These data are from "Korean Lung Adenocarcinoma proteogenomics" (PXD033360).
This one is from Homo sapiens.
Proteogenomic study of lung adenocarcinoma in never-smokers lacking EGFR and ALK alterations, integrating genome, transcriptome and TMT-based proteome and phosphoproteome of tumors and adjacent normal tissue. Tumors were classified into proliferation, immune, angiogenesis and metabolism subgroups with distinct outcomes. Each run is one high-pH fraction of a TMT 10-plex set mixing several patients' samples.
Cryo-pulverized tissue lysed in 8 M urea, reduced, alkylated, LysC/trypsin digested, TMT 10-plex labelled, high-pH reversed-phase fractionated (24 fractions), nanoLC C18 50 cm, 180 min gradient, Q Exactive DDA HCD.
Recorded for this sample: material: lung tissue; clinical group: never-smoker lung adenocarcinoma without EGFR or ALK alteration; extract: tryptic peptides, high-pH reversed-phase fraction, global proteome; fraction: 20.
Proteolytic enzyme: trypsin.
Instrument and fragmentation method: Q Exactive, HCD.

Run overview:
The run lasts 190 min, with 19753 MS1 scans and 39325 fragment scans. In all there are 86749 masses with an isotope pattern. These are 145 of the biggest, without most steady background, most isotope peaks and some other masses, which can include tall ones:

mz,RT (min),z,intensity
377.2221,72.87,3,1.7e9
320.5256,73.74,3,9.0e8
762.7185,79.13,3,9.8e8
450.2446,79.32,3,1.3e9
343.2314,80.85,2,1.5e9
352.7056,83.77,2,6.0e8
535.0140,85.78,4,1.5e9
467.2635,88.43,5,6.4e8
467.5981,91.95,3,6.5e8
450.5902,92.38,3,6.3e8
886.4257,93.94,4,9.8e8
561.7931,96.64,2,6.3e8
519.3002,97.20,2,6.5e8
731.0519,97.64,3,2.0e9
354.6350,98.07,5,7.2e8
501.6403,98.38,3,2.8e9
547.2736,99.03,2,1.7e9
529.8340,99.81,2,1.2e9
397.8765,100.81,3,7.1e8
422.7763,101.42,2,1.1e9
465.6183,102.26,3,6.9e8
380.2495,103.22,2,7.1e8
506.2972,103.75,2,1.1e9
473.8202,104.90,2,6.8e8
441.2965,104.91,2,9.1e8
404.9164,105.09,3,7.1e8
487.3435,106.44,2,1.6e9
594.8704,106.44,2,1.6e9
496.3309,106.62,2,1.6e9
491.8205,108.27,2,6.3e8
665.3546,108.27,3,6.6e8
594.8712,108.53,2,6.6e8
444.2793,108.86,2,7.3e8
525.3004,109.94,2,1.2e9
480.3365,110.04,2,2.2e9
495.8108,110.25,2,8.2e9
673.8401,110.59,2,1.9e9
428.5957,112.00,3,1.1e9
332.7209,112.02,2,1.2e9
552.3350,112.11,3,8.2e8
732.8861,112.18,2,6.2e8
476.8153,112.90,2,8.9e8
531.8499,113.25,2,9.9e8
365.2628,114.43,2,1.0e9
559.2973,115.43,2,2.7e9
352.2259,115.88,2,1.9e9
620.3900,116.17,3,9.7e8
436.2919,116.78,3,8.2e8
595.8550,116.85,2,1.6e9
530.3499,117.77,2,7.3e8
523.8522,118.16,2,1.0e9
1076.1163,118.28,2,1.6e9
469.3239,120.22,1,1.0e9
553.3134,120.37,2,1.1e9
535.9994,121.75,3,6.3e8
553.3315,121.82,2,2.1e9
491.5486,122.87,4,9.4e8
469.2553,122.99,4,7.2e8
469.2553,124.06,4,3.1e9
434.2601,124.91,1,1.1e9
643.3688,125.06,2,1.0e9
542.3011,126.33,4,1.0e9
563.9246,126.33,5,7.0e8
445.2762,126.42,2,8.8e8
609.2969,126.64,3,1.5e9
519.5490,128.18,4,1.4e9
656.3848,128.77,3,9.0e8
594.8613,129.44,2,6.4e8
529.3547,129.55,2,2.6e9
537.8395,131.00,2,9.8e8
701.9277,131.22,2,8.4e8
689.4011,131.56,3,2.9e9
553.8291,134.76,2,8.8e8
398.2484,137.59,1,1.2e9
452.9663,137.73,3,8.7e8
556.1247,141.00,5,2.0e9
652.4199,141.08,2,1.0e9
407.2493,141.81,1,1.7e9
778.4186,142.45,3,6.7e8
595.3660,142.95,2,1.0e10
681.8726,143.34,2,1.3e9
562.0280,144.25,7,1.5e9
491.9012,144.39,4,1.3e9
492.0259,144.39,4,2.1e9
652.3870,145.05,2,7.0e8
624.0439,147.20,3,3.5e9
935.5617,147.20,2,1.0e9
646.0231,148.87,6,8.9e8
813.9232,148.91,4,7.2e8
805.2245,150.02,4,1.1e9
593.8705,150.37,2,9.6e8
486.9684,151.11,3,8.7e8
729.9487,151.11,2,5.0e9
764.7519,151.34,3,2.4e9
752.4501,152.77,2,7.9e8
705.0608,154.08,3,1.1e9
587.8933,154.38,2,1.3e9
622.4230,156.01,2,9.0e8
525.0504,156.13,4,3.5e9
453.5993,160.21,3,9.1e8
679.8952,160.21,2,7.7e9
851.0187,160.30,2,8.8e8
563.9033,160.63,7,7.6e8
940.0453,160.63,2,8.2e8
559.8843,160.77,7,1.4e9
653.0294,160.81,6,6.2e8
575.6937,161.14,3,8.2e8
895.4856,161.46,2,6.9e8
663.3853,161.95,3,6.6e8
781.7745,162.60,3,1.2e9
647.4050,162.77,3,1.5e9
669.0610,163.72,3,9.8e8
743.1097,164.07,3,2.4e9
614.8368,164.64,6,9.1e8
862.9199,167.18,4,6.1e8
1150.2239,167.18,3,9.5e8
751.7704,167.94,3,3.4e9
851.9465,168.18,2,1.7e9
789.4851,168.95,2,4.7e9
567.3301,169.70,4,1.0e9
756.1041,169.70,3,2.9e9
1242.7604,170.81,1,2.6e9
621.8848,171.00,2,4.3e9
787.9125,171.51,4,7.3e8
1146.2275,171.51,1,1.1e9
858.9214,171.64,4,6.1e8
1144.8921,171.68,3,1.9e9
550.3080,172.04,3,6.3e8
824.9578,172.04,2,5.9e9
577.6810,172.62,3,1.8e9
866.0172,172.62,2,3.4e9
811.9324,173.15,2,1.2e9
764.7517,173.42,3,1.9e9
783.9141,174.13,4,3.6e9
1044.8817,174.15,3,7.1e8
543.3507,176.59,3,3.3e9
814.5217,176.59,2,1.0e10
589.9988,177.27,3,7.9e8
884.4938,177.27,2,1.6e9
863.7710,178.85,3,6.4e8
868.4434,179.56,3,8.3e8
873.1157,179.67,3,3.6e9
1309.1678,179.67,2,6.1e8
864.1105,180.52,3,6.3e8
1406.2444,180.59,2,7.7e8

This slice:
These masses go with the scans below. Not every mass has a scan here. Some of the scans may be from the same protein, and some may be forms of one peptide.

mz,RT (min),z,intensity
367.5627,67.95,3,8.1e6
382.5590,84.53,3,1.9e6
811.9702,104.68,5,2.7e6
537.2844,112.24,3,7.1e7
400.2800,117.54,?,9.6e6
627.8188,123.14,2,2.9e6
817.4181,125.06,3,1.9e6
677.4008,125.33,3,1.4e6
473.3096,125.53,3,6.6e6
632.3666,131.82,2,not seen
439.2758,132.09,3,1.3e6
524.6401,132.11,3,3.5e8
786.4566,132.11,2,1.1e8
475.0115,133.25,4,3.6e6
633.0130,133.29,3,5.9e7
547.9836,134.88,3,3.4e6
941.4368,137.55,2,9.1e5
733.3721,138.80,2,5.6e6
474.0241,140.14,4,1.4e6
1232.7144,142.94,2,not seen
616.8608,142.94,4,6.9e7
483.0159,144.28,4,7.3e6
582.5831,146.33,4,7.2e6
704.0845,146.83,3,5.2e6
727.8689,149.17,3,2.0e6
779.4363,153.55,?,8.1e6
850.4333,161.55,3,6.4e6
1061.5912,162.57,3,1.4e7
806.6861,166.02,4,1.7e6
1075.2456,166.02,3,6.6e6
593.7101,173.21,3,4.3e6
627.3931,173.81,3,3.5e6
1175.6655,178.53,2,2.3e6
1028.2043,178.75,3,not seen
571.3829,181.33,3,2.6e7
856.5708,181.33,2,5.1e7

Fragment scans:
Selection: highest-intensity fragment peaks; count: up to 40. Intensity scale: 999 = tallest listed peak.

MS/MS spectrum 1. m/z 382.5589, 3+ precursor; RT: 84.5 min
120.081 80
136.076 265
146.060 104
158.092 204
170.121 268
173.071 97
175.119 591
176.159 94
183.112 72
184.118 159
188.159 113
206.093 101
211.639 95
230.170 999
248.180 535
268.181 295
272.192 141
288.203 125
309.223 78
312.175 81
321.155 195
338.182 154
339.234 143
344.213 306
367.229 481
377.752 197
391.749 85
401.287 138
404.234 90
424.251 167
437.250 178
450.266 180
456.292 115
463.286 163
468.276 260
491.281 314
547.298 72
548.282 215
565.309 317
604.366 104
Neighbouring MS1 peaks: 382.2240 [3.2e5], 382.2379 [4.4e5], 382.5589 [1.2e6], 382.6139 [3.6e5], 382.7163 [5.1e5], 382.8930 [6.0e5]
Fragment assignments: imm Y at 136.076, y1-NH3 at 158.092, y1 at 175.119, b1++ at 184.118, intact tag at 230.170, y2-NH3 at 321.155, y2 at 338.182, a1 at 339.234, b1 at 367.229, y3 at 437.250, b2-H2O at 450.266, b2 at 468.276, y4-H2O at 547.298, y4-NH3 at 548.282, y4 at 565.309
Best hit: (tmt)-HTIQVYR [99%]

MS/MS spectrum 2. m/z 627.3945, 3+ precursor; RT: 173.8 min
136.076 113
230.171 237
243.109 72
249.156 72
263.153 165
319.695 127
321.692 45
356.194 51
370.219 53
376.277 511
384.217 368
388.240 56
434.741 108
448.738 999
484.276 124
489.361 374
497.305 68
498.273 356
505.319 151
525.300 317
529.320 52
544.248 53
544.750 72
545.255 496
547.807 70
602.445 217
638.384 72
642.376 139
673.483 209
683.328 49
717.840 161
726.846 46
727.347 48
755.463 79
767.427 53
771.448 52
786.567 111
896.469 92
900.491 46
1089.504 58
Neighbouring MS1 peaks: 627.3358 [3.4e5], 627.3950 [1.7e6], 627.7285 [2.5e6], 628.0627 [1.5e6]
Fragment assignments: intact tag at 230.171, b3++ at 263.153, b4++ at 319.695, y1 at 376.277, b5++ at 384.217, b2 at 388.240, b6++ at 448.738, y2 at 489.361, a3 at 497.305, b7++ at 498.273, b3 at 525.300, b8++ at 547.807, y3 at 602.445, b4 at 638.384, y4 at 673.483, b5 at 767.427, y5 at 786.567, b6 at 896.469
Best hit: (tmt)-TGHLEEVVLALLK(tmt) [99%]

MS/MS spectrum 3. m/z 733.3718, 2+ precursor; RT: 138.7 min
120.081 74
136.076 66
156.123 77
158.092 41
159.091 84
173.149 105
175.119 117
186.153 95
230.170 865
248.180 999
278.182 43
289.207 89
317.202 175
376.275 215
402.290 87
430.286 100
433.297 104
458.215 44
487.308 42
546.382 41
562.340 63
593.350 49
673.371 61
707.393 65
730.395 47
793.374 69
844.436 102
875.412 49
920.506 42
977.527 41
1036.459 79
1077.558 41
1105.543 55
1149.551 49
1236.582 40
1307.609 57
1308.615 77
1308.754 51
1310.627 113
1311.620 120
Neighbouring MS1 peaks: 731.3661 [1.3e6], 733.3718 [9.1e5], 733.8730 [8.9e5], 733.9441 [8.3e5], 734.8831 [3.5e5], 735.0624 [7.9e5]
Fragment assignments: imm F at 120.081, y1-NH3 at 158.092, imm W at 159.091, y1 at 175.119, intact tag at 230.170, a1 at 289.207, b1 at 317.202, a2 at 402.290, b2 at 430.286, y3-NH3 at 458.215, b3 at 487.308, b5 at 673.371, b6 at 730.395, y6 at 793.374, b7 at 844.436, y9 at 1036.459, a9 at 1077.558, b9 at 1105.543, y10 at 1149.551
Best hit: (tmt)-SLGGEGNFNWR [99%]

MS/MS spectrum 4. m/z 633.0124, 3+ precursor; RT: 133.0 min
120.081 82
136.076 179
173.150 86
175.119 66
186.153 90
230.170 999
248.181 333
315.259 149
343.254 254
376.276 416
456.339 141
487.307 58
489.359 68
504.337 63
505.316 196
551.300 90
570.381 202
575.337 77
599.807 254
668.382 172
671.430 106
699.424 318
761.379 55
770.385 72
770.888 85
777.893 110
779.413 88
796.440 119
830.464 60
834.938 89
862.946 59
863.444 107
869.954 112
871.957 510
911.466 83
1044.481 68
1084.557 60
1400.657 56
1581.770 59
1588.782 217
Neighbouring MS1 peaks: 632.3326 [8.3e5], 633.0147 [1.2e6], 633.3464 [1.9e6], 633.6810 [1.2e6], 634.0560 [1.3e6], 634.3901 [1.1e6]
Fragment assignments: imm Y at 136.076, intact tag at 230.170, a1 at 315.259, b1 at 343.254, y1 at 376.276, b2 at 456.339, y2-H2O at 487.307, y2 at 505.316, b7++ at 551.300, b3 at 570.381, y7++ at 599.807, y3 at 668.382, a4 at 671.430, b4 at 699.424, b10++ at 761.379, y10++ at 777.893, y4-NH3 at 779.413, y4 at 796.440, b5 at 830.464, y5 at 911.466, b7-NH3 at 1084.557
Best hit: (tmt)-ILNEMRDQYEK(tmt) [99%]

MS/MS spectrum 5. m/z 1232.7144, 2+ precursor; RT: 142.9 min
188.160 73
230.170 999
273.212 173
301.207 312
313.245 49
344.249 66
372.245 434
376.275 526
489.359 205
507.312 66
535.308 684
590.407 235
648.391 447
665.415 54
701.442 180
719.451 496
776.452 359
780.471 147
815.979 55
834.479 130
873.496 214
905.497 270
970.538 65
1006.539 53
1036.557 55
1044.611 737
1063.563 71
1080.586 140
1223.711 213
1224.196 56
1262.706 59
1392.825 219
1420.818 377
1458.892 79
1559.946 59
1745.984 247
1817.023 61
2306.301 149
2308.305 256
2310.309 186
Fragment assignments: intact tag at 230.170, a1 at 273.212, b1 at 301.207, a2 at 344.249, b2 at 372.245, y1 at 376.275, y2 at 489.359, a3 at 507.312, b3 at 535.308, y3 at 590.407, b4 at 648.391, y8++ at 701.442, y4 at 719.451, b5 at 776.452, y10++ at 780.471, b11++ at 815.979, y5 at 834.479, b12++ at 873.496, b6 at 905.497, b7 at 1006.539, y7 at 1044.611, b8 at 1063.563, p-H2O++ at 1223.711, p-NH3++ at 1224.196, a9 at 1392.825, b9 at 1420.818, y9 at 1458.892, y10 at 1559.946, b12 at 1745.984, y12 at 1817.023
Best hit: (tmt)-AAYLQETGK(tmt)PLDETLK(tmt) [99%]

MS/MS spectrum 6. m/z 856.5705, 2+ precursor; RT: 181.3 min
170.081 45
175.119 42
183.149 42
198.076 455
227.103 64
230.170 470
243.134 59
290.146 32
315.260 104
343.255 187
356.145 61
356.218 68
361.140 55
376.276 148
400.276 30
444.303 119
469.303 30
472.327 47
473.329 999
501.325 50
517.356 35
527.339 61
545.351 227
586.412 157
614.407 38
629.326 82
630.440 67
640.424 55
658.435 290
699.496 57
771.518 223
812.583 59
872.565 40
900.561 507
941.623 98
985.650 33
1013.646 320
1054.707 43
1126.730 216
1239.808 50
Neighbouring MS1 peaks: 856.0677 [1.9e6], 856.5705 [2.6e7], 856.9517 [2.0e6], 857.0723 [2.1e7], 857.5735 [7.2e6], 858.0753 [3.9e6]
Fragment assignments: intact tag at 230.170, int(IE) at 243.134, a1 at 315.260, b1 at 343.255, int(LIE) at 356.218, y1 at 376.276, b2 at 444.303, int(LIEL) at 469.303, y2 at 473.329, a3 at 517.356, b3-H2O at 527.339, b3 at 545.351, y3 at 586.412, a4 at 630.440, b4-H2O at 640.424, b4 at 658.435, y4 at 699.496, b5 at 771.518, y5 at 812.583, a6 at 872.565, b6 at 900.561, y6 at 941.623, a7 at 985.650, b7 at 1013.646, y7 at 1054.707, b8 at 1126.730, b9 at 1239.808
Best hit: (tmt)-LTTLIELLLPK(tmt) [99%]

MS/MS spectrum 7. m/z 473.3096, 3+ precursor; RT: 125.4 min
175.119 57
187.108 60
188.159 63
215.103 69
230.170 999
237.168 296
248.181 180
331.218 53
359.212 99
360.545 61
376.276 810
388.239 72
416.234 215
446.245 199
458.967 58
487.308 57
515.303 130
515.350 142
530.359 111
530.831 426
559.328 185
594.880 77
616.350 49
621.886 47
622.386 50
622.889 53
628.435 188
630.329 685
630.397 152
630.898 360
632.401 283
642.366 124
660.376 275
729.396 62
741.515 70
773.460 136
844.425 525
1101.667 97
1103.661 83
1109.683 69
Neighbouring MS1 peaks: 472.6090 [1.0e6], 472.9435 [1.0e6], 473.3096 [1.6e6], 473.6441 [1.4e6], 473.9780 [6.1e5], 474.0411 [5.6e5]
Fragment assignments: intact tag at 230.170, a1 at 331.218, b1 at 359.212, y1 at 376.276, b2 at 446.245, y2-NH3 at 515.350, y7++ at 530.359, b3 at 559.328, y3-NH3 at 628.435, b4-H2O at 642.366, b4 at 660.376, y4-NH3 at 741.515, b5 at 773.460
Best hit: (tmt)-ESLTLLRK(tmt) [99%]

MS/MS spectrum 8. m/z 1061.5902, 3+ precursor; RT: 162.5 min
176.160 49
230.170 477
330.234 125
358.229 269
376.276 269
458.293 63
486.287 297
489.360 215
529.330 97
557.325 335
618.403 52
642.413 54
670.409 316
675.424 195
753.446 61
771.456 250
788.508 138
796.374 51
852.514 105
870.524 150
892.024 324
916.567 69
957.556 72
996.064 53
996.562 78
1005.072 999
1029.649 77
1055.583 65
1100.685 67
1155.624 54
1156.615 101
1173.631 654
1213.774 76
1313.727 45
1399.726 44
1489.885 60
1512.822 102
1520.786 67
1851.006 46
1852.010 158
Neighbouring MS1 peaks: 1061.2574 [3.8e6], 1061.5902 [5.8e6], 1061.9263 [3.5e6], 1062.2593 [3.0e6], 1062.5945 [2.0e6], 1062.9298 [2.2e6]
Fragment assignments: intact tag at 230.170, a1 at 330.234, b1 at 358.229, y1 at 376.276, a2 at 458.293, b2 at 486.287, y2 at 489.360, a3 at 529.330, b3 at 557.325, y3 at 618.403, a4 at 642.413, b4 at 670.409, y4 at 675.424, b5-H2O at 753.446, b5 at 771.456, y5 at 788.508, int(PEHRFE) at 796.374, b6-H2O at 852.514, b6 at 870.524, y13++ at 892.024, y6 at 916.567, b7 at 957.556, y15-H2O++ at 996.064, y15-NH3++ at 996.562, y15++ at 1005.072, y7 at 1029.649, p-NH3+++ at 1055.583, y8 at 1100.685, b9-H2O at 1155.624, y18++ at 1156.615, b9 at 1173.631, y9 at 1213.774, b11 at 1399.726, y11 at 1489.885
Best hit: (tmt)-QQALTVSTDPEHRFELALQLGELK(tmt) selected as M+1 [99%]

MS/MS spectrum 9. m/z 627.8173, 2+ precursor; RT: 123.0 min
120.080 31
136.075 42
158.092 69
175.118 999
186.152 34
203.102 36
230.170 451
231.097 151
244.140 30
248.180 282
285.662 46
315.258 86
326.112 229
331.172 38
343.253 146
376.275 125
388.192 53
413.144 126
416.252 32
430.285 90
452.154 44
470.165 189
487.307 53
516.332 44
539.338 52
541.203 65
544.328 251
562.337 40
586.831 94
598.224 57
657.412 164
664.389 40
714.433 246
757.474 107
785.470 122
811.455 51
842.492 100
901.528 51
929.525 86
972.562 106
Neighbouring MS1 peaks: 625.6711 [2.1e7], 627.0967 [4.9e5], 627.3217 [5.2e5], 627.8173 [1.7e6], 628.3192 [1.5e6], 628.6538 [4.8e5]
Fragment assignments: y1-NH3 at 158.092, y1 at 175.118, intact tag at 230.170, a1 at 315.258, y2 at 326.112, b1 at 343.253, y3 at 413.144, b2 at 430.285, y4-H2O at 452.154, y4 at 470.165, b3 at 487.307, a4 at 516.332, y5 at 541.203, b4 at 544.328, y6 at 598.224, b5 at 657.412, b6 at 714.433, a7 at 757.474, b7 at 785.470, b8 at 842.492, a9 at 901.528, b9 at 929.525
Best hit: (tmt)-LSGGLGAGSC(triox)R [90%]

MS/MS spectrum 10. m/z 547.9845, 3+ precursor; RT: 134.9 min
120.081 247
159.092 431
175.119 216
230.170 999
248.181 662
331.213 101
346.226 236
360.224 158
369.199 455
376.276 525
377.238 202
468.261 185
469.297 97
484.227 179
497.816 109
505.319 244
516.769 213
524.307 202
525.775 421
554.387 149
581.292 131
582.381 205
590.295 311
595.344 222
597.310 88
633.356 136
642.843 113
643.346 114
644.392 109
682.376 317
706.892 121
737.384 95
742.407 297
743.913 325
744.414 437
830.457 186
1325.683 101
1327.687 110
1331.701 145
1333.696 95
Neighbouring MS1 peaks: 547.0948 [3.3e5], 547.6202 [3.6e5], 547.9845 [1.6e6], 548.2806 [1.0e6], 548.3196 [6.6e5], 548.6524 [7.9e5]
Fragment assignments: imm F at 120.081, intact tag at 230.170, y3++ at 331.213, y1 at 376.276, b1 at 377.238, y2 at 505.319, b2 at 524.307, b3 at 595.344, y9++ at 633.356, y3-NH3 at 644.392, b4 at 682.376, y5-NH3 at 830.457
Best hit: (tmt)-FFASIGEREK(tmt) [99%]

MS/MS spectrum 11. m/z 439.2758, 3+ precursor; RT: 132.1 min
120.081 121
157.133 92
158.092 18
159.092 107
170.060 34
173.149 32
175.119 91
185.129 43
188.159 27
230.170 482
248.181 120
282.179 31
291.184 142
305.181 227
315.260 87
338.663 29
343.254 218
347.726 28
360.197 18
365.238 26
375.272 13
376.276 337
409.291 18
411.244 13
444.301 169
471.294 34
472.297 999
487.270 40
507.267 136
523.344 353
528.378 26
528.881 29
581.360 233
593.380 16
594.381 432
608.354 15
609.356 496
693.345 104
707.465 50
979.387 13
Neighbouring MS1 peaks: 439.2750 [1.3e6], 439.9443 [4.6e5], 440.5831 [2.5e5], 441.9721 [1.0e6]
Fragment assignments: imm F at 120.081, int(LA-CO) at 157.133, int(LA) at 185.129, intact tag at 230.170, y5+++ at 282.179, b3++ at 305.181, a1 at 315.260, b1 at 343.254, y1 at 376.276, a2 at 444.301, b2 at 472.297, y2 at 523.344, a3 at 581.360, y3 at 594.381, b3 at 609.356, y4 at 707.465
Best hit: (tmt)-LEHLAFK(tmt) [99%]

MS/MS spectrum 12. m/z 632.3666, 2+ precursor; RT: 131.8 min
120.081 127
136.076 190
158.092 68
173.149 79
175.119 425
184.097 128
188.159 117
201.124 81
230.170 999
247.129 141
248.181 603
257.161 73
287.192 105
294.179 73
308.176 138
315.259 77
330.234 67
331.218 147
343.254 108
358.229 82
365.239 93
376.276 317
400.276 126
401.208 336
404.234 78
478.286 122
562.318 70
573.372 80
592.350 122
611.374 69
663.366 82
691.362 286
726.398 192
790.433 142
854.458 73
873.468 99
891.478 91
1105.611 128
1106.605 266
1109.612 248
Fragment assignments: imm F at 120.081, y1-NH3 at 158.092, y1 at 175.119, intact tag at 230.170, y2-NH3 at 257.161, b1 at 287.192, a2 at 330.234, b2 at 358.229, b4 at 562.318, y5 at 573.372, a5 at 663.366, b5 at 691.362, b6 at 790.433, b7-H2O at 873.468, b7 at 891.478
Best hit: (tmt)-GAFGEVTVVR [99%]

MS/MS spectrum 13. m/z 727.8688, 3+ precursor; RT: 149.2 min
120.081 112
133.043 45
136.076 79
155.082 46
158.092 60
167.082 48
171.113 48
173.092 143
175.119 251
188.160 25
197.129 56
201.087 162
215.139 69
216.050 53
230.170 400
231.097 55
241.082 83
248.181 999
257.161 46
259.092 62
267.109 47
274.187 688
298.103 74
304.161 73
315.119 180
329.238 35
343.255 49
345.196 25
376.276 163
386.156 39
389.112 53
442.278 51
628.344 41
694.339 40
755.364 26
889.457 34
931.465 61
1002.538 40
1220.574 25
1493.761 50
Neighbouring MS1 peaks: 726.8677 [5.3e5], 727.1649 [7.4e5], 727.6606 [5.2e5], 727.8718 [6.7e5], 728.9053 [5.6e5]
Fragment assignments: none made
Best hit: none found

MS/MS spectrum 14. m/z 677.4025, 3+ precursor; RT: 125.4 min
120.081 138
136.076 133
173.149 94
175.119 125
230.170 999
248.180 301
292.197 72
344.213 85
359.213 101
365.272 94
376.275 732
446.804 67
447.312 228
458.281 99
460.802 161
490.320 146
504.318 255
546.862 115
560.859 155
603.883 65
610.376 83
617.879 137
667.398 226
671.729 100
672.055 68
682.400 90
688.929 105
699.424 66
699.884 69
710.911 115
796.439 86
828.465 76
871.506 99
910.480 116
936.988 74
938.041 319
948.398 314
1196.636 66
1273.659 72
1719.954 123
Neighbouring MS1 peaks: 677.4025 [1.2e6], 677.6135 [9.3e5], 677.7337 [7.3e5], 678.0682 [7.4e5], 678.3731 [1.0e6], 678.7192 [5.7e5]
Fragment assignments: imm Y at 136.076, intact tag at 230.170, y1 at 376.275, y2 at 447.312, b4++ at 460.802, b5++ at 504.318, b6++ at 560.859, y3 at 610.376, b7++ at 617.879, y4 at 667.398, p-NH3+++ at 671.729, b8++ at 682.400, b9++ at 710.911, y5 at 796.439, y6 at 910.480, y9 at 1273.659
Best hit: (tmt)-GK(tmt)IYSLNEGYAK(tmt) [99%]

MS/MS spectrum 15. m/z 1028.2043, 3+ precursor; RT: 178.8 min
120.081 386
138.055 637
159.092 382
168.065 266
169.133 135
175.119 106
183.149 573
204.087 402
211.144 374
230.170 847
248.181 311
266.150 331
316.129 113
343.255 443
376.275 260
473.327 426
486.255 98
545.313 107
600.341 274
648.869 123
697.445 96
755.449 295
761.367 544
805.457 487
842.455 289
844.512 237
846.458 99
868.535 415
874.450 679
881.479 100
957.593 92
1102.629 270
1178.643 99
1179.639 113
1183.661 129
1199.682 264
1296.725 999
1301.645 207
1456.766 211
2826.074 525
Fragment assignments: none made
Best hit: unknown

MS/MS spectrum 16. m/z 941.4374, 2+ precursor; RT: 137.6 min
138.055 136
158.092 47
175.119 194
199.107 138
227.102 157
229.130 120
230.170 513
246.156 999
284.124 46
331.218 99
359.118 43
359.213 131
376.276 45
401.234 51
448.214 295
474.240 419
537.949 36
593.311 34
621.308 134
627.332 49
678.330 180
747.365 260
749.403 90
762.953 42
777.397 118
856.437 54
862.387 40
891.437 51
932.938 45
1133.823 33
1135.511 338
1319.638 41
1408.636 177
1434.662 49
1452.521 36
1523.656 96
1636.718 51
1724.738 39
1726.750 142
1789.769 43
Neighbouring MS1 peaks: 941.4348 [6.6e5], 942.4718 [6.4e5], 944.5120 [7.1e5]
Fragment assignments: y1-NH3 at 158.092, y1 at 175.119, y2-NH3 at 229.130, intact tag at 230.170, y2 at 246.156, a1 at 331.218, int(NED) at 359.118, b1 at 359.213, y4 at 448.214, b2 at 474.240, a3 at 593.311, b3 at 621.308, b4 at 678.330, y7 at 747.365, a5 at 749.403, b5 at 777.397, y8 at 862.387, b6 at 891.437, b8 at 1135.511, b10 at 1319.638, y13 at 1408.636, b11 at 1434.662, y14 at 1523.656, b13 at 1636.718
Best hit: (tmt)-EDFGVNEDLADSDAR [99%]

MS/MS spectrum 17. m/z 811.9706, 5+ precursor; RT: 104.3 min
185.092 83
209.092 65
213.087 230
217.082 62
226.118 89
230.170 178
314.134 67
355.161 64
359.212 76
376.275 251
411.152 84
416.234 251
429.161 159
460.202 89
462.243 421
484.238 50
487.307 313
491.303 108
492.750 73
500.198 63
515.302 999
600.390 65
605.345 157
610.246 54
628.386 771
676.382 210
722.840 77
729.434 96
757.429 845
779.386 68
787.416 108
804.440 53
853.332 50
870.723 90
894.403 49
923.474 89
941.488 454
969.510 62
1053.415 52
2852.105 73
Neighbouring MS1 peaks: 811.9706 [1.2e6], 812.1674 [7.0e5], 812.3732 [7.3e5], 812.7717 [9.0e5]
Fragment assignments: int(PD-CO) at 185.092, int(PD) at 213.087, int(DT) at 217.082, int(PQ) at 226.118, intact tag at 230.170, int(PDT) at 314.134, int(PQE) at 355.161, b1 at 359.212, y1 at 376.275, b2 at 416.234, int(PDTD) at 429.161, a3 at 487.307, y2 at 491.303, int(PDTDA) at 500.198, b3 at 515.302, a4 at 600.390, y3 at 605.345, b4 at 628.386, y4 at 676.382, a5 at 729.434, b5 at 757.429, y5-NH3 at 787.416, y5 at 804.440, b7 at 969.510
Best hit: (tmt)-EGVIEPDTDAPQEMGDENVEITEEM(ox)MDQANDK(tmt) selected as M+2 [40%]; (tmt)-EGVIEPDTDAPQEMGDENVEITEEMM(ox)DQANDK(tmt) selected as M+2 [25%]; (tmt)-EGVIEPDTDAPQEM(ox)GDENVEITEEMMDQANDK(tmt) selected as M+2 [15%]; none of these [20%]

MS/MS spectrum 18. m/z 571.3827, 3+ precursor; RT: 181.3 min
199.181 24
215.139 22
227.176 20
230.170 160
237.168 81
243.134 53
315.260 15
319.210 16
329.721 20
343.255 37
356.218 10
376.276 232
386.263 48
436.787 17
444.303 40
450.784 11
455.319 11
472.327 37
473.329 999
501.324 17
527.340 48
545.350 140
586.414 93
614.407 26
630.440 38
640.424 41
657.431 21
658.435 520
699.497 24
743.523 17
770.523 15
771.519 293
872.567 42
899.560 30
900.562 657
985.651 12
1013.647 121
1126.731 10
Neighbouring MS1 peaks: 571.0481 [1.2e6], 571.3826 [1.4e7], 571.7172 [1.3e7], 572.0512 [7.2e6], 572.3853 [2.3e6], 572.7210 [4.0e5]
The same neutral mass as scan 6, at another charge and at about the same time. Recurring here: scan 6's b5, b6, b7, b8, y1, y2, y3 and y4.
Fragment assignments: int(LI-CO) at 199.181, int(TL) at 215.139, int(LI) at 227.176, intact tag at 230.170, y2++ at 237.168, int(IE) at 243.134, a1 at 315.260, b1 at 343.255, int(LIE) at 356.218, y1 at 376.276, b2 at 444.303, y2-H2O at 455.319, y2 at 473.329, b3-H2O at 527.340, b3 at 545.350, y3 at 586.414, a4 at 630.440, b4-H2O at 640.424, b4 at 658.435, y4 at 699.497, a5 at 743.523, b5 at 771.519, a6 at 872.567, b6 at 900.562, a7 at 985.651, b7 at 1013.647, b8 at 1126.731
Best hit: (tmt)-LTTLIELLLPK(tmt) [99%]

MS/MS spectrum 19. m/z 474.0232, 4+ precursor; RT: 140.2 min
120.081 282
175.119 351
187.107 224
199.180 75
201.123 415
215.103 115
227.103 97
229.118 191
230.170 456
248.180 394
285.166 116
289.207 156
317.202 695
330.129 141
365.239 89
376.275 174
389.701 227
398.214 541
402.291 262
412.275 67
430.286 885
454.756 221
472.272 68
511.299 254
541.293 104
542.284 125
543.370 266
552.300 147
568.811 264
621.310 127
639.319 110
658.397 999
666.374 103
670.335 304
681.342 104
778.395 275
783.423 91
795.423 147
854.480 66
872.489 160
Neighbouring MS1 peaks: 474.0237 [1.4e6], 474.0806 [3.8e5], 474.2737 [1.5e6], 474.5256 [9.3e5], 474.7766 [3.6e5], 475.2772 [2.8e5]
Fragment assignments: y1 at 175.119, int(DV-CO) at 187.107, int(ID-CO) at 201.123, int(DV) at 215.103, int(PE) at 227.103, int(ID) at 229.118, intact tag at 230.170, y4++ at 285.166, a1 at 289.207, b1 at 317.202, int(DVD) at 330.129, y6-NH3++ at 389.701, y6++ at 398.214, a2 at 402.291, b2-H2O at 412.275, b2 at 430.286, y7++ at 454.756, y8++ at 511.299, b3 at 543.370, y4-NH3 at 552.300, y9++ at 568.811, int(PETHR) at 621.310, b4 at 658.397, y5-NH3 at 681.342, y6-NH3 at 778.395, y6 at 795.423, b6-H2O at 854.480, b6 at 872.489
Best hit: (tmt)-SIIDVDILPETHRR [99%]

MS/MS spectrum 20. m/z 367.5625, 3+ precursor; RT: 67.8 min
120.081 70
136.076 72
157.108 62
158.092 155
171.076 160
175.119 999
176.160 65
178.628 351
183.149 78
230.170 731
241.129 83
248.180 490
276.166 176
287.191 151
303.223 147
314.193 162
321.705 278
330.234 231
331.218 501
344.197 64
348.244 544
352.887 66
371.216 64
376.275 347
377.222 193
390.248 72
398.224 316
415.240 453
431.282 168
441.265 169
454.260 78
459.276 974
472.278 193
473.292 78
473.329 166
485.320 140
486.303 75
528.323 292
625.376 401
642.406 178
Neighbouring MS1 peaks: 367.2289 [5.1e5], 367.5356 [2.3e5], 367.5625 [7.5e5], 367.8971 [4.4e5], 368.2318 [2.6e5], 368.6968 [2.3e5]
Fragment assignments: y1-H2O at 157.108, y1-NH3 at 158.092, y1 at 175.119, intact tag at 230.170, a1 at 303.223, y2-NH3 at 314.193, y5++ at 321.705, b1 at 331.218, y6-NH3++ at 377.222, y3-NH3 at 415.240, a2 at 431.282, b2-H2O at 441.265, b2 at 459.276, y4-NH3 at 528.323, y5-NH3 at 625.376, y5 at 642.406
Best hit: (tmt)-TQPLTRR [80%]; none of these [20%]

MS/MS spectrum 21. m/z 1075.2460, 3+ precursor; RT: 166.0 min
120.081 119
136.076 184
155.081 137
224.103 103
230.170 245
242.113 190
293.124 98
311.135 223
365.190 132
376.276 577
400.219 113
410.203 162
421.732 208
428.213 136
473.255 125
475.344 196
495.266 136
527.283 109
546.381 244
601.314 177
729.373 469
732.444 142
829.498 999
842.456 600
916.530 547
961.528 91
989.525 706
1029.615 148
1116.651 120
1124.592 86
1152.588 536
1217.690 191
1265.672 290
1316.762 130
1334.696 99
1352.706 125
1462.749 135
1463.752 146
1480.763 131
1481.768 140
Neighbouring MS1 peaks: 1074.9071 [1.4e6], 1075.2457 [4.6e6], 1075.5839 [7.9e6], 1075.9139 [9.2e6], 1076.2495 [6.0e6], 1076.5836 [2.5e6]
Fragment assignments: imm F at 120.081, imm Y at 136.076, int(PG) at 155.081, int(PGS-H2O) at 224.103, intact tag at 230.170, int(PGS) at 242.113, y1 at 376.276, int(PGSSV) at 428.213, b2 at 473.255, y2 at 475.344, int(PGSSVV) at 527.283, y3 at 546.381, b3 at 601.314, b4 at 729.373, y5 at 732.444, y6 at 829.498, b5 at 842.456, y7 at 916.530, a6 at 961.528, b6 at 989.525, y8 at 1029.615, y9 at 1116.651, a7 at 1124.592, b7 at 1152.588, y10 at 1217.690, b8 at 1265.672, y11 at 1316.762, b9-H2O at 1334.696, b9 at 1352.706, b10-H2O at 1462.749, b10-H2O isotope at 1463.752, b10 at 1480.763, b10 isotope at 1481.768
Best hit: (tmt)-NEQQLFYISQPGSSVVTSLSPGEAVK(tmt) [99%]

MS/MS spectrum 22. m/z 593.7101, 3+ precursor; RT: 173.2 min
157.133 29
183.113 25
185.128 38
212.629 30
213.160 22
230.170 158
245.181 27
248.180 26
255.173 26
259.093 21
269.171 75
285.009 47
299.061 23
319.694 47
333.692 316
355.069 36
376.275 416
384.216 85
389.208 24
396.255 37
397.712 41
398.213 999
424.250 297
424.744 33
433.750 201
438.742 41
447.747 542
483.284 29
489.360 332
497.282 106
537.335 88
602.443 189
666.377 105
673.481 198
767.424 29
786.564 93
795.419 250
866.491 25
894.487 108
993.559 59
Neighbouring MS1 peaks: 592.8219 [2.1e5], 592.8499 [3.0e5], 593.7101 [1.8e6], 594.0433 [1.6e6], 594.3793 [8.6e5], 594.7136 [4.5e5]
Compared with scan 2, this peptide measures about 101.05 Da lighter. Shared peaks include that scan's y1, y2, y3, y4 and y5. Moved by the same mass, divided by the ion's charge: that scan's b3 to 424.250 (b2 here), b3++ to 212.629 (b2++ here), b4 to 537.335 (b3 here), b4++ to 269.171 (b3++ here), b5 to 666.377 (b4 here).
Fragment assignments: int(LA-CO) at 157.133, int(LA) at 185.128, b2++ at 212.629, int(VL) at 213.160, intact tag at 230.170, y2++ at 245.181, int(EE) at 259.093, b3++ at 269.171, b4++ at 333.692, y1 at 376.275, b5-H2O++ at 389.208, a2 at 396.255, b5++ at 398.213, b2 at 424.250, b6-H2O++ at 438.742, b6++ at 447.747, y2 at 489.360, b7++ at 497.282, b3 at 537.335, y3 at 602.443, b4 at 666.377, y4 at 673.481, a5 at 767.424, y5 at 786.564, b5 at 795.419, a6 at 866.491, b6 at 894.487, b7 at 993.559
Best hit: (tmt)-GHLEEVVLALLK(tmt) [99%]

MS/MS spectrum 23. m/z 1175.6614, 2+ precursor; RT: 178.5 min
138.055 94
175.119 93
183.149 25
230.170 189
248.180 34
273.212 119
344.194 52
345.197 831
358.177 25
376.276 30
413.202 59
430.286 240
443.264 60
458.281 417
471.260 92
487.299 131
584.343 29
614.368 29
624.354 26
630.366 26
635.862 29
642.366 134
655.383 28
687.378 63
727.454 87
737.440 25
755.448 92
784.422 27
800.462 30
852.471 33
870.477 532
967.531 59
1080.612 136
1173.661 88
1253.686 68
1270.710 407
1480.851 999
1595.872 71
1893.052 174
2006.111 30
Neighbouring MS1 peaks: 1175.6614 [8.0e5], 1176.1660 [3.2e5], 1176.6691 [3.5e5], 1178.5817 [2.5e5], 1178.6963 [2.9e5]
Fragment assignments: y1 at 175.119, intact tag at 230.170, b1 at 345.197, int(PPY) at 358.177, int(PSLD) at 413.202, a2 at 430.286, b2 at 458.281, int(LPPY) at 471.260, y4 at 487.299, int(PPYIL) at 584.343, a4 at 614.368, b4-H2O at 624.354, y11++ at 635.862, b4 at 642.366, int(PPYILA) at 655.383, y6 at 687.378, a5 at 727.454, b5-H2O at 737.440, b5 at 755.448, y7 at 800.462, b6-H2O at 852.471, b6 at 870.477, b7 at 967.531, b8 at 1080.612, y10 at 1173.661, y11-NH3 at 1253.686, y11 at 1270.710, y13 at 1480.851, y14 at 1595.872, y17 at 1893.052
Best hit: (tmt)-DLPSLDPLPPYILAEAQLR [99%]

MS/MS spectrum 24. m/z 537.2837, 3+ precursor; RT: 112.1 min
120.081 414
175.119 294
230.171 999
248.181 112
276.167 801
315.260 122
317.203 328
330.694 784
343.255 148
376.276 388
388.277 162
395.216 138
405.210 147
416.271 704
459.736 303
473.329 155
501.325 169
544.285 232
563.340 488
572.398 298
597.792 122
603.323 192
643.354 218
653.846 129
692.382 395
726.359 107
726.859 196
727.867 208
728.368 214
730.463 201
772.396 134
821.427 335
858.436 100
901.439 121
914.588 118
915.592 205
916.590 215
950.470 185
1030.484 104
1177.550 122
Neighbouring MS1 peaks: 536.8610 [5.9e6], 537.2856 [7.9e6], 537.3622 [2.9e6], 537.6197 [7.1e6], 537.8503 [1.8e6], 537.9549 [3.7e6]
Fragment assignments: imm F at 120.081, y1 at 175.119, intact tag at 230.171, y2 at 276.167, b1 at 317.203, y5++ at 330.694, a2 at 388.277, y6++ at 395.216, y3 at 405.210, b2 at 416.271, y7++ at 459.736, y4-NH3 at 544.285, b3 at 563.340, y9++ at 597.792, b8++ at 603.323, y5-NH3 at 643.354, b4 at 692.382, y6-NH3 at 772.396, b5 at 821.427, y7-NH3 at 901.439, b6 at 950.470, y8-NH3 at 1030.484, y9-NH3 at 1177.550
Best hit: (tmt)-SVFEEEVRETR [99%]

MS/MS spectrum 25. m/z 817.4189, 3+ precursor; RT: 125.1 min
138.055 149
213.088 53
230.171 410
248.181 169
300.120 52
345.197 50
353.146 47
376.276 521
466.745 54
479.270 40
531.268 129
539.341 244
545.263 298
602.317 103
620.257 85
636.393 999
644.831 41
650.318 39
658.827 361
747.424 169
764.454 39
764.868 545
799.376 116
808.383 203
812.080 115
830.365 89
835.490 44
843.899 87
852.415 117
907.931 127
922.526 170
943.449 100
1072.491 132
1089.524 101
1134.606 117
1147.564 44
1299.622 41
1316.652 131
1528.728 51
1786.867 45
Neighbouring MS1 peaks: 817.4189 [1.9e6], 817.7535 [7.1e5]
Fragment assignments: int(PD) at 213.088, intact tag at 230.171, int(PDS) at 300.120, b1 at 345.197, y1 at 376.276, y2 at 539.341, b7++ at 545.263, b3 at 620.257, y3 at 636.393, b9-NH3++ at 650.318, b9++ at 658.827, y4-NH3 at 747.424, y4 at 764.454, b11++ at 764.868, b12-H2O++ at 799.376, b12++ at 808.383, b5-NH3 at 830.365, y5 at 835.490, b13++ at 843.899, b14++ at 907.931, y6 at 922.526, b6-NH3 at 943.449, b7-NH3 at 1072.491, b7 at 1089.524, y8 at 1134.606, b9-NH3 at 1299.622, b9 at 1316.652, b11 at 1528.728
Best hit: (tmt)-DC(cam)DRAIEINPDSAQPYK(tmt) [99%]

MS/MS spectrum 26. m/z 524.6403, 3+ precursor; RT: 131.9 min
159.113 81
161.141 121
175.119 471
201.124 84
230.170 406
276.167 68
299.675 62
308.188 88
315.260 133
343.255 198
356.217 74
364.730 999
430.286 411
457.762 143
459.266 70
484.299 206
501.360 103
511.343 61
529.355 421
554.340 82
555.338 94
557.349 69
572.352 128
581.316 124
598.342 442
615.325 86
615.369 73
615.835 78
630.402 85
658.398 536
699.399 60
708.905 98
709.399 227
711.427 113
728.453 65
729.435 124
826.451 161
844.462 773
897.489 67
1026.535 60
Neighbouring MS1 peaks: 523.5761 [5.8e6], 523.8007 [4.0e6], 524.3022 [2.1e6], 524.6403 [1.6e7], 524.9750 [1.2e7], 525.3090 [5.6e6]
Fragment assignments: y1 at 175.119, intact tag at 230.170, y5-NH3++ at 299.675, y5++ at 308.188, a1 at 315.260, b1 at 343.255, y6-NH3++ at 356.217, y6++ at 364.730, b2 at 430.286, y8++ at 457.762, y4-NH3 at 484.299, a3 at 501.360, b3-H2O at 511.343, b3 at 529.355, y5-NH3 at 598.342, y5 at 615.369, a4 at 630.402, b4 at 658.398, b11++ at 699.399, b5-H2O at 711.427, y6 at 728.453, b5 at 729.435, b6-H2O at 826.451, b6 at 844.462, y8-NH3 at 897.489, y9-NH3 at 1026.535
Best hit: (tmt)-LSVEADINGLRR [99%]

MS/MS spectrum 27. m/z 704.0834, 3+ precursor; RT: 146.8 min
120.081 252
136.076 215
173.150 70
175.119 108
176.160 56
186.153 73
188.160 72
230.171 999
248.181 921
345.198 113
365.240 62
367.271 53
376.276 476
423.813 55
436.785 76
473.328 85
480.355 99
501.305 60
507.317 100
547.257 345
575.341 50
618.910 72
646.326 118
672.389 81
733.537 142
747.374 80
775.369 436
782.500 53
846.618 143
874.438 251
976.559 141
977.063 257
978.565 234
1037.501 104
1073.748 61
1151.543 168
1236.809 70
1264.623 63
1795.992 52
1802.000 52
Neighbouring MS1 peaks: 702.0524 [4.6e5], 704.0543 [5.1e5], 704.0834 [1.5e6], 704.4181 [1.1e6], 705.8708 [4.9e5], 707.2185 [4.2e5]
Fragment assignments: imm Y at 136.076, intact tag at 230.171, b1 at 345.198, y2++ at 367.271, y1 at 376.276, y3++ at 423.813, y4++ at 480.355, b3 at 547.257, y6++ at 618.910, b4 at 646.326, y2 at 733.537, a5 at 747.374, b5 at 775.369, y9++ at 782.500, y3 at 846.618, b6 at 874.438, b7 at 1037.501, y5 at 1073.748, b8 at 1151.543, y6 at 1236.809, b9 at 1264.623
Best hit: (tmt)-DSDVEVYNIIK(tmt)K(tmt) [99%]

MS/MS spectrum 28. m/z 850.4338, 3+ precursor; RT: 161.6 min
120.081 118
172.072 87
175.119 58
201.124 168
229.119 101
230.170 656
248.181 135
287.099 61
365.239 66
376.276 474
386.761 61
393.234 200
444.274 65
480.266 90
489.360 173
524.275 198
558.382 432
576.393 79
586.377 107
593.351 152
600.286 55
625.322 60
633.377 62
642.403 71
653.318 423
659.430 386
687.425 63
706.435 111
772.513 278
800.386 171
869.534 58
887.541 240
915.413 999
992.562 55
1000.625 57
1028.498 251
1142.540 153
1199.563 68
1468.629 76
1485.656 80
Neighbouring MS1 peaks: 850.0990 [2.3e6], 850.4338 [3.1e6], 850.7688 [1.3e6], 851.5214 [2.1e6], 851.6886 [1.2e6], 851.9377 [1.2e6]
Fragment assignments: imm F at 120.081, int(NG) at 172.072, int(SL) at 201.124, int(DL) at 229.119, intact tag at 230.170, int(NGD) at 287.099, a1 at 365.239, y1 at 376.276, b1 at 393.234, y2 at 489.360, b2 at 524.275, y3-H2O at 558.382, y3 at 576.393, a3 at 625.322, b3 at 653.318, y4-CH4SO at 659.430, y5-CH4SO at 772.513, b4 at 800.386, y6-CH4SO at 887.541, b5 at 915.413, y7-CH4SO at 1000.625, b6 at 1028.498, b7 at 1142.540, b8 at 1199.563, b11-NH3 at 1468.629, b11 at 1485.656
Best hit: (tmt)-YMEFDLNGNGDIDIM(ox)SLK(tmt) [90%]

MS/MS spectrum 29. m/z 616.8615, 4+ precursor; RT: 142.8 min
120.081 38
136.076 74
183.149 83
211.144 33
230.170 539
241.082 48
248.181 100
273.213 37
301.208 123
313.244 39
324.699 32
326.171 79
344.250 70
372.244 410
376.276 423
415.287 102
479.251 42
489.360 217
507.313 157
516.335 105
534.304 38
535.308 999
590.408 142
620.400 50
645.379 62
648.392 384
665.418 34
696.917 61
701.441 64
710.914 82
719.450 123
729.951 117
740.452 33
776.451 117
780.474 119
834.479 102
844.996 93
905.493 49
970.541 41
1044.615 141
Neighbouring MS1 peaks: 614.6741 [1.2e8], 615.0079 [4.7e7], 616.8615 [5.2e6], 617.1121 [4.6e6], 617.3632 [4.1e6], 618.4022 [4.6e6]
Same neutral mass as scan 5, in a different charge state and at about the same time. Recurring here: scan 5's y1, y2, y3, y4, y5, y7, y8++ and y10++.
Fragment assignments: imm Y at 136.076, int(PL-CO) at 183.149, int(PL) at 211.144, intact tag at 230.170, a1 at 273.213, b1 at 301.208, int(PLD) at 326.171, a2 at 344.250, b2 at 372.244, y1 at 376.276, int(GK(tmt)) at 415.287, y2 at 489.360, a3 at 507.313, int(TGK(tmt)) at 516.335, b3 at 535.308, y3 at 590.408, a4 at 620.400, int(ETGK(tmt)) at 645.379, b4 at 648.392, y8++ at 701.441, b9++ at 710.914, y4 at 719.450, y9++ at 729.951, b5 at 776.451, y10++ at 780.474, y5 at 834.479, y11++ at 844.996, b6 at 905.493, y7 at 1044.615
Best hit: (tmt)-AAYLQETGK(tmt)PLDETLK(tmt) [99%]

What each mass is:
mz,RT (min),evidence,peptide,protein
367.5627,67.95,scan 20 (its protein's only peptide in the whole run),(tmt)-TQPLTRR (uncertain),"TTC38, if the peptide is right (rests on one peptide)"
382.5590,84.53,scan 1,(tmt)-HTIQVYR,OTULIN
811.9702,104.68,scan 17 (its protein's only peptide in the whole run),(tmt)-EGVIEPDTDAPQEMGDENVEITEEM(ox)MDQANDK(tmt) selected as M+2 (site uncertain),ST13P5 (rests on one peptide)
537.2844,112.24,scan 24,(tmt)-SVFEEEVRETR,LMNB2
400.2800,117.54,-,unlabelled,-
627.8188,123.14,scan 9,(tmt)-LSGGLGAGSC(triox)R,"KRT17 (or a close relative), a contaminant"
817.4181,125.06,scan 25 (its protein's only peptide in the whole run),(tmt)-DC(cam)DRAIEINPDSAQPYK(tmt),ST13P5 (or a close relative) (rests on one peptide)
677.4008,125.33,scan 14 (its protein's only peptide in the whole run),(tmt)-GK(tmt)IYSLNEGYAK(tmt),FBP2 (rests on one peptide)
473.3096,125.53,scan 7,(tmt)-ESLTLLRK(tmt),OTULIN
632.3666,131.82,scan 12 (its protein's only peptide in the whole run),(tmt)-GAFGEVTVVR,CDC42BPG (rests on one peptide)
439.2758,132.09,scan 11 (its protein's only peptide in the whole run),(tmt)-LEHLAFK(tmt),UQCRC1 (rests on one peptide)
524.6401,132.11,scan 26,(tmt)-LSVEADINGLRR,"KRT17 (or a close relative), a contaminant"
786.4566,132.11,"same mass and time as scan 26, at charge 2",(tmt)-LSVEADINGLRR,"KRT17 (or a close relative), a contaminant"
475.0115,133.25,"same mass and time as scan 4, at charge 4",(tmt)-ILNEMRDQYEK(tmt),"KRT17 (or a close relative), a contaminant"
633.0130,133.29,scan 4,(tmt)-ILNEMRDQYEK(tmt),"KRT17 (or a close relative), a contaminant"
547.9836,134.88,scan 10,(tmt)-FFASIGEREK(tmt),DYSF
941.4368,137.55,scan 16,(tmt)-EDFGVNEDLADSDAR,ANXA1
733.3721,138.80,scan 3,(tmt)-SLGGEGNFNWR,DYSF
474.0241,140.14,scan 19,(tmt)-SIIDVDILPETHRR,PARD6B
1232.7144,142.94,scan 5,(tmt)-AAYLQETGK(tmt)PLDETLK(tmt),ANXA1
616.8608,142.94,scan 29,(tmt)-AAYLQETGK(tmt)PLDETLK(tmt),ANXA1
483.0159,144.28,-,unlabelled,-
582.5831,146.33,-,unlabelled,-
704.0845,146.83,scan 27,(tmt)-DSDVEVYNIIK(tmt)K(tmt),SHMT1
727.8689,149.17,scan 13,unlabelled,-
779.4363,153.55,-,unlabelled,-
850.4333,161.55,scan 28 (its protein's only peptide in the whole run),(tmt)-YMEFDLNGNGDIDIM(ox)SLK(tmt),AIF1 (rests on one peptide)
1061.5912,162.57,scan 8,(tmt)-QQALTVSTDPEHRFELALQLGELK(tmt) selected as M+1,COPB2
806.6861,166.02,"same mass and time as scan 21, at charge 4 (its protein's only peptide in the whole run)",(tmt)-NEQQLFYISQPGSSVVTSLSPGEAVK(tmt),MRE11 (rests on one peptide)
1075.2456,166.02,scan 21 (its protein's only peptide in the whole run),(tmt)-NEQQLFYISQPGSSVVTSLSPGEAVK(tmt),MRE11 (rests on one peptide)
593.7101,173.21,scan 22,(tmt)-GHLEEVVLALLK(tmt),ANXA1
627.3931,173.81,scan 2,(tmt)-TGHLEEVVLALLK(tmt),ANXA1
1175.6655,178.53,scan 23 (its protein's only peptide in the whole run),(tmt)-DLPSLDPLPPYILAEAQLR,CTU2 (rests on one peptide)
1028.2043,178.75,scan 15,unlabelled,-
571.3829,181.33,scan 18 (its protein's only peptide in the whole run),(tmt)-LTTLIELLLPK(tmt),STAT2 (rests on one peptide)
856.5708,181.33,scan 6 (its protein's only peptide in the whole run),(tmt)-LTTLIELLLPK(tmt),STAT2 (rests on one peptide)

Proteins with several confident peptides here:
- Scans 1 and 7: 2 peptides of Ubiquitin thioesterase otulin (OTULIN, Q96BN8). These scans cover residues 190-197 and 300-306 of its 352 residues.
- Scans 2, 5, 16, 22 and 29: 4 peptides of Annexin A1 (ANXA1, P04083). These scans cover residues 82-97, 101-113 and 190-204 of its 346 residues.
- Scans 3 and 10: 2 peptides of Dysferlin (DYSF, O75923). These scans cover residues 1481-1490 and 1860-1870 of its 2080 residues.
- Scans 4, 9 and 26: 3 peptides of Keratin, type I cytoskeletal 17 (KRT17, Q04695), a common contaminant. These scans cover residues 31-41, 181-192 and 252-262 of its 432 residues. 1 of the peptides could also come from a close relative.
- Scans 17 and 25: 2 peptides of Putative protein FAM10A5 (ST13P5, Q8NFI4). These scans cover residues 86-117 and 170-186 of its 369 residues. 1 of the peptides could also come from a close relative.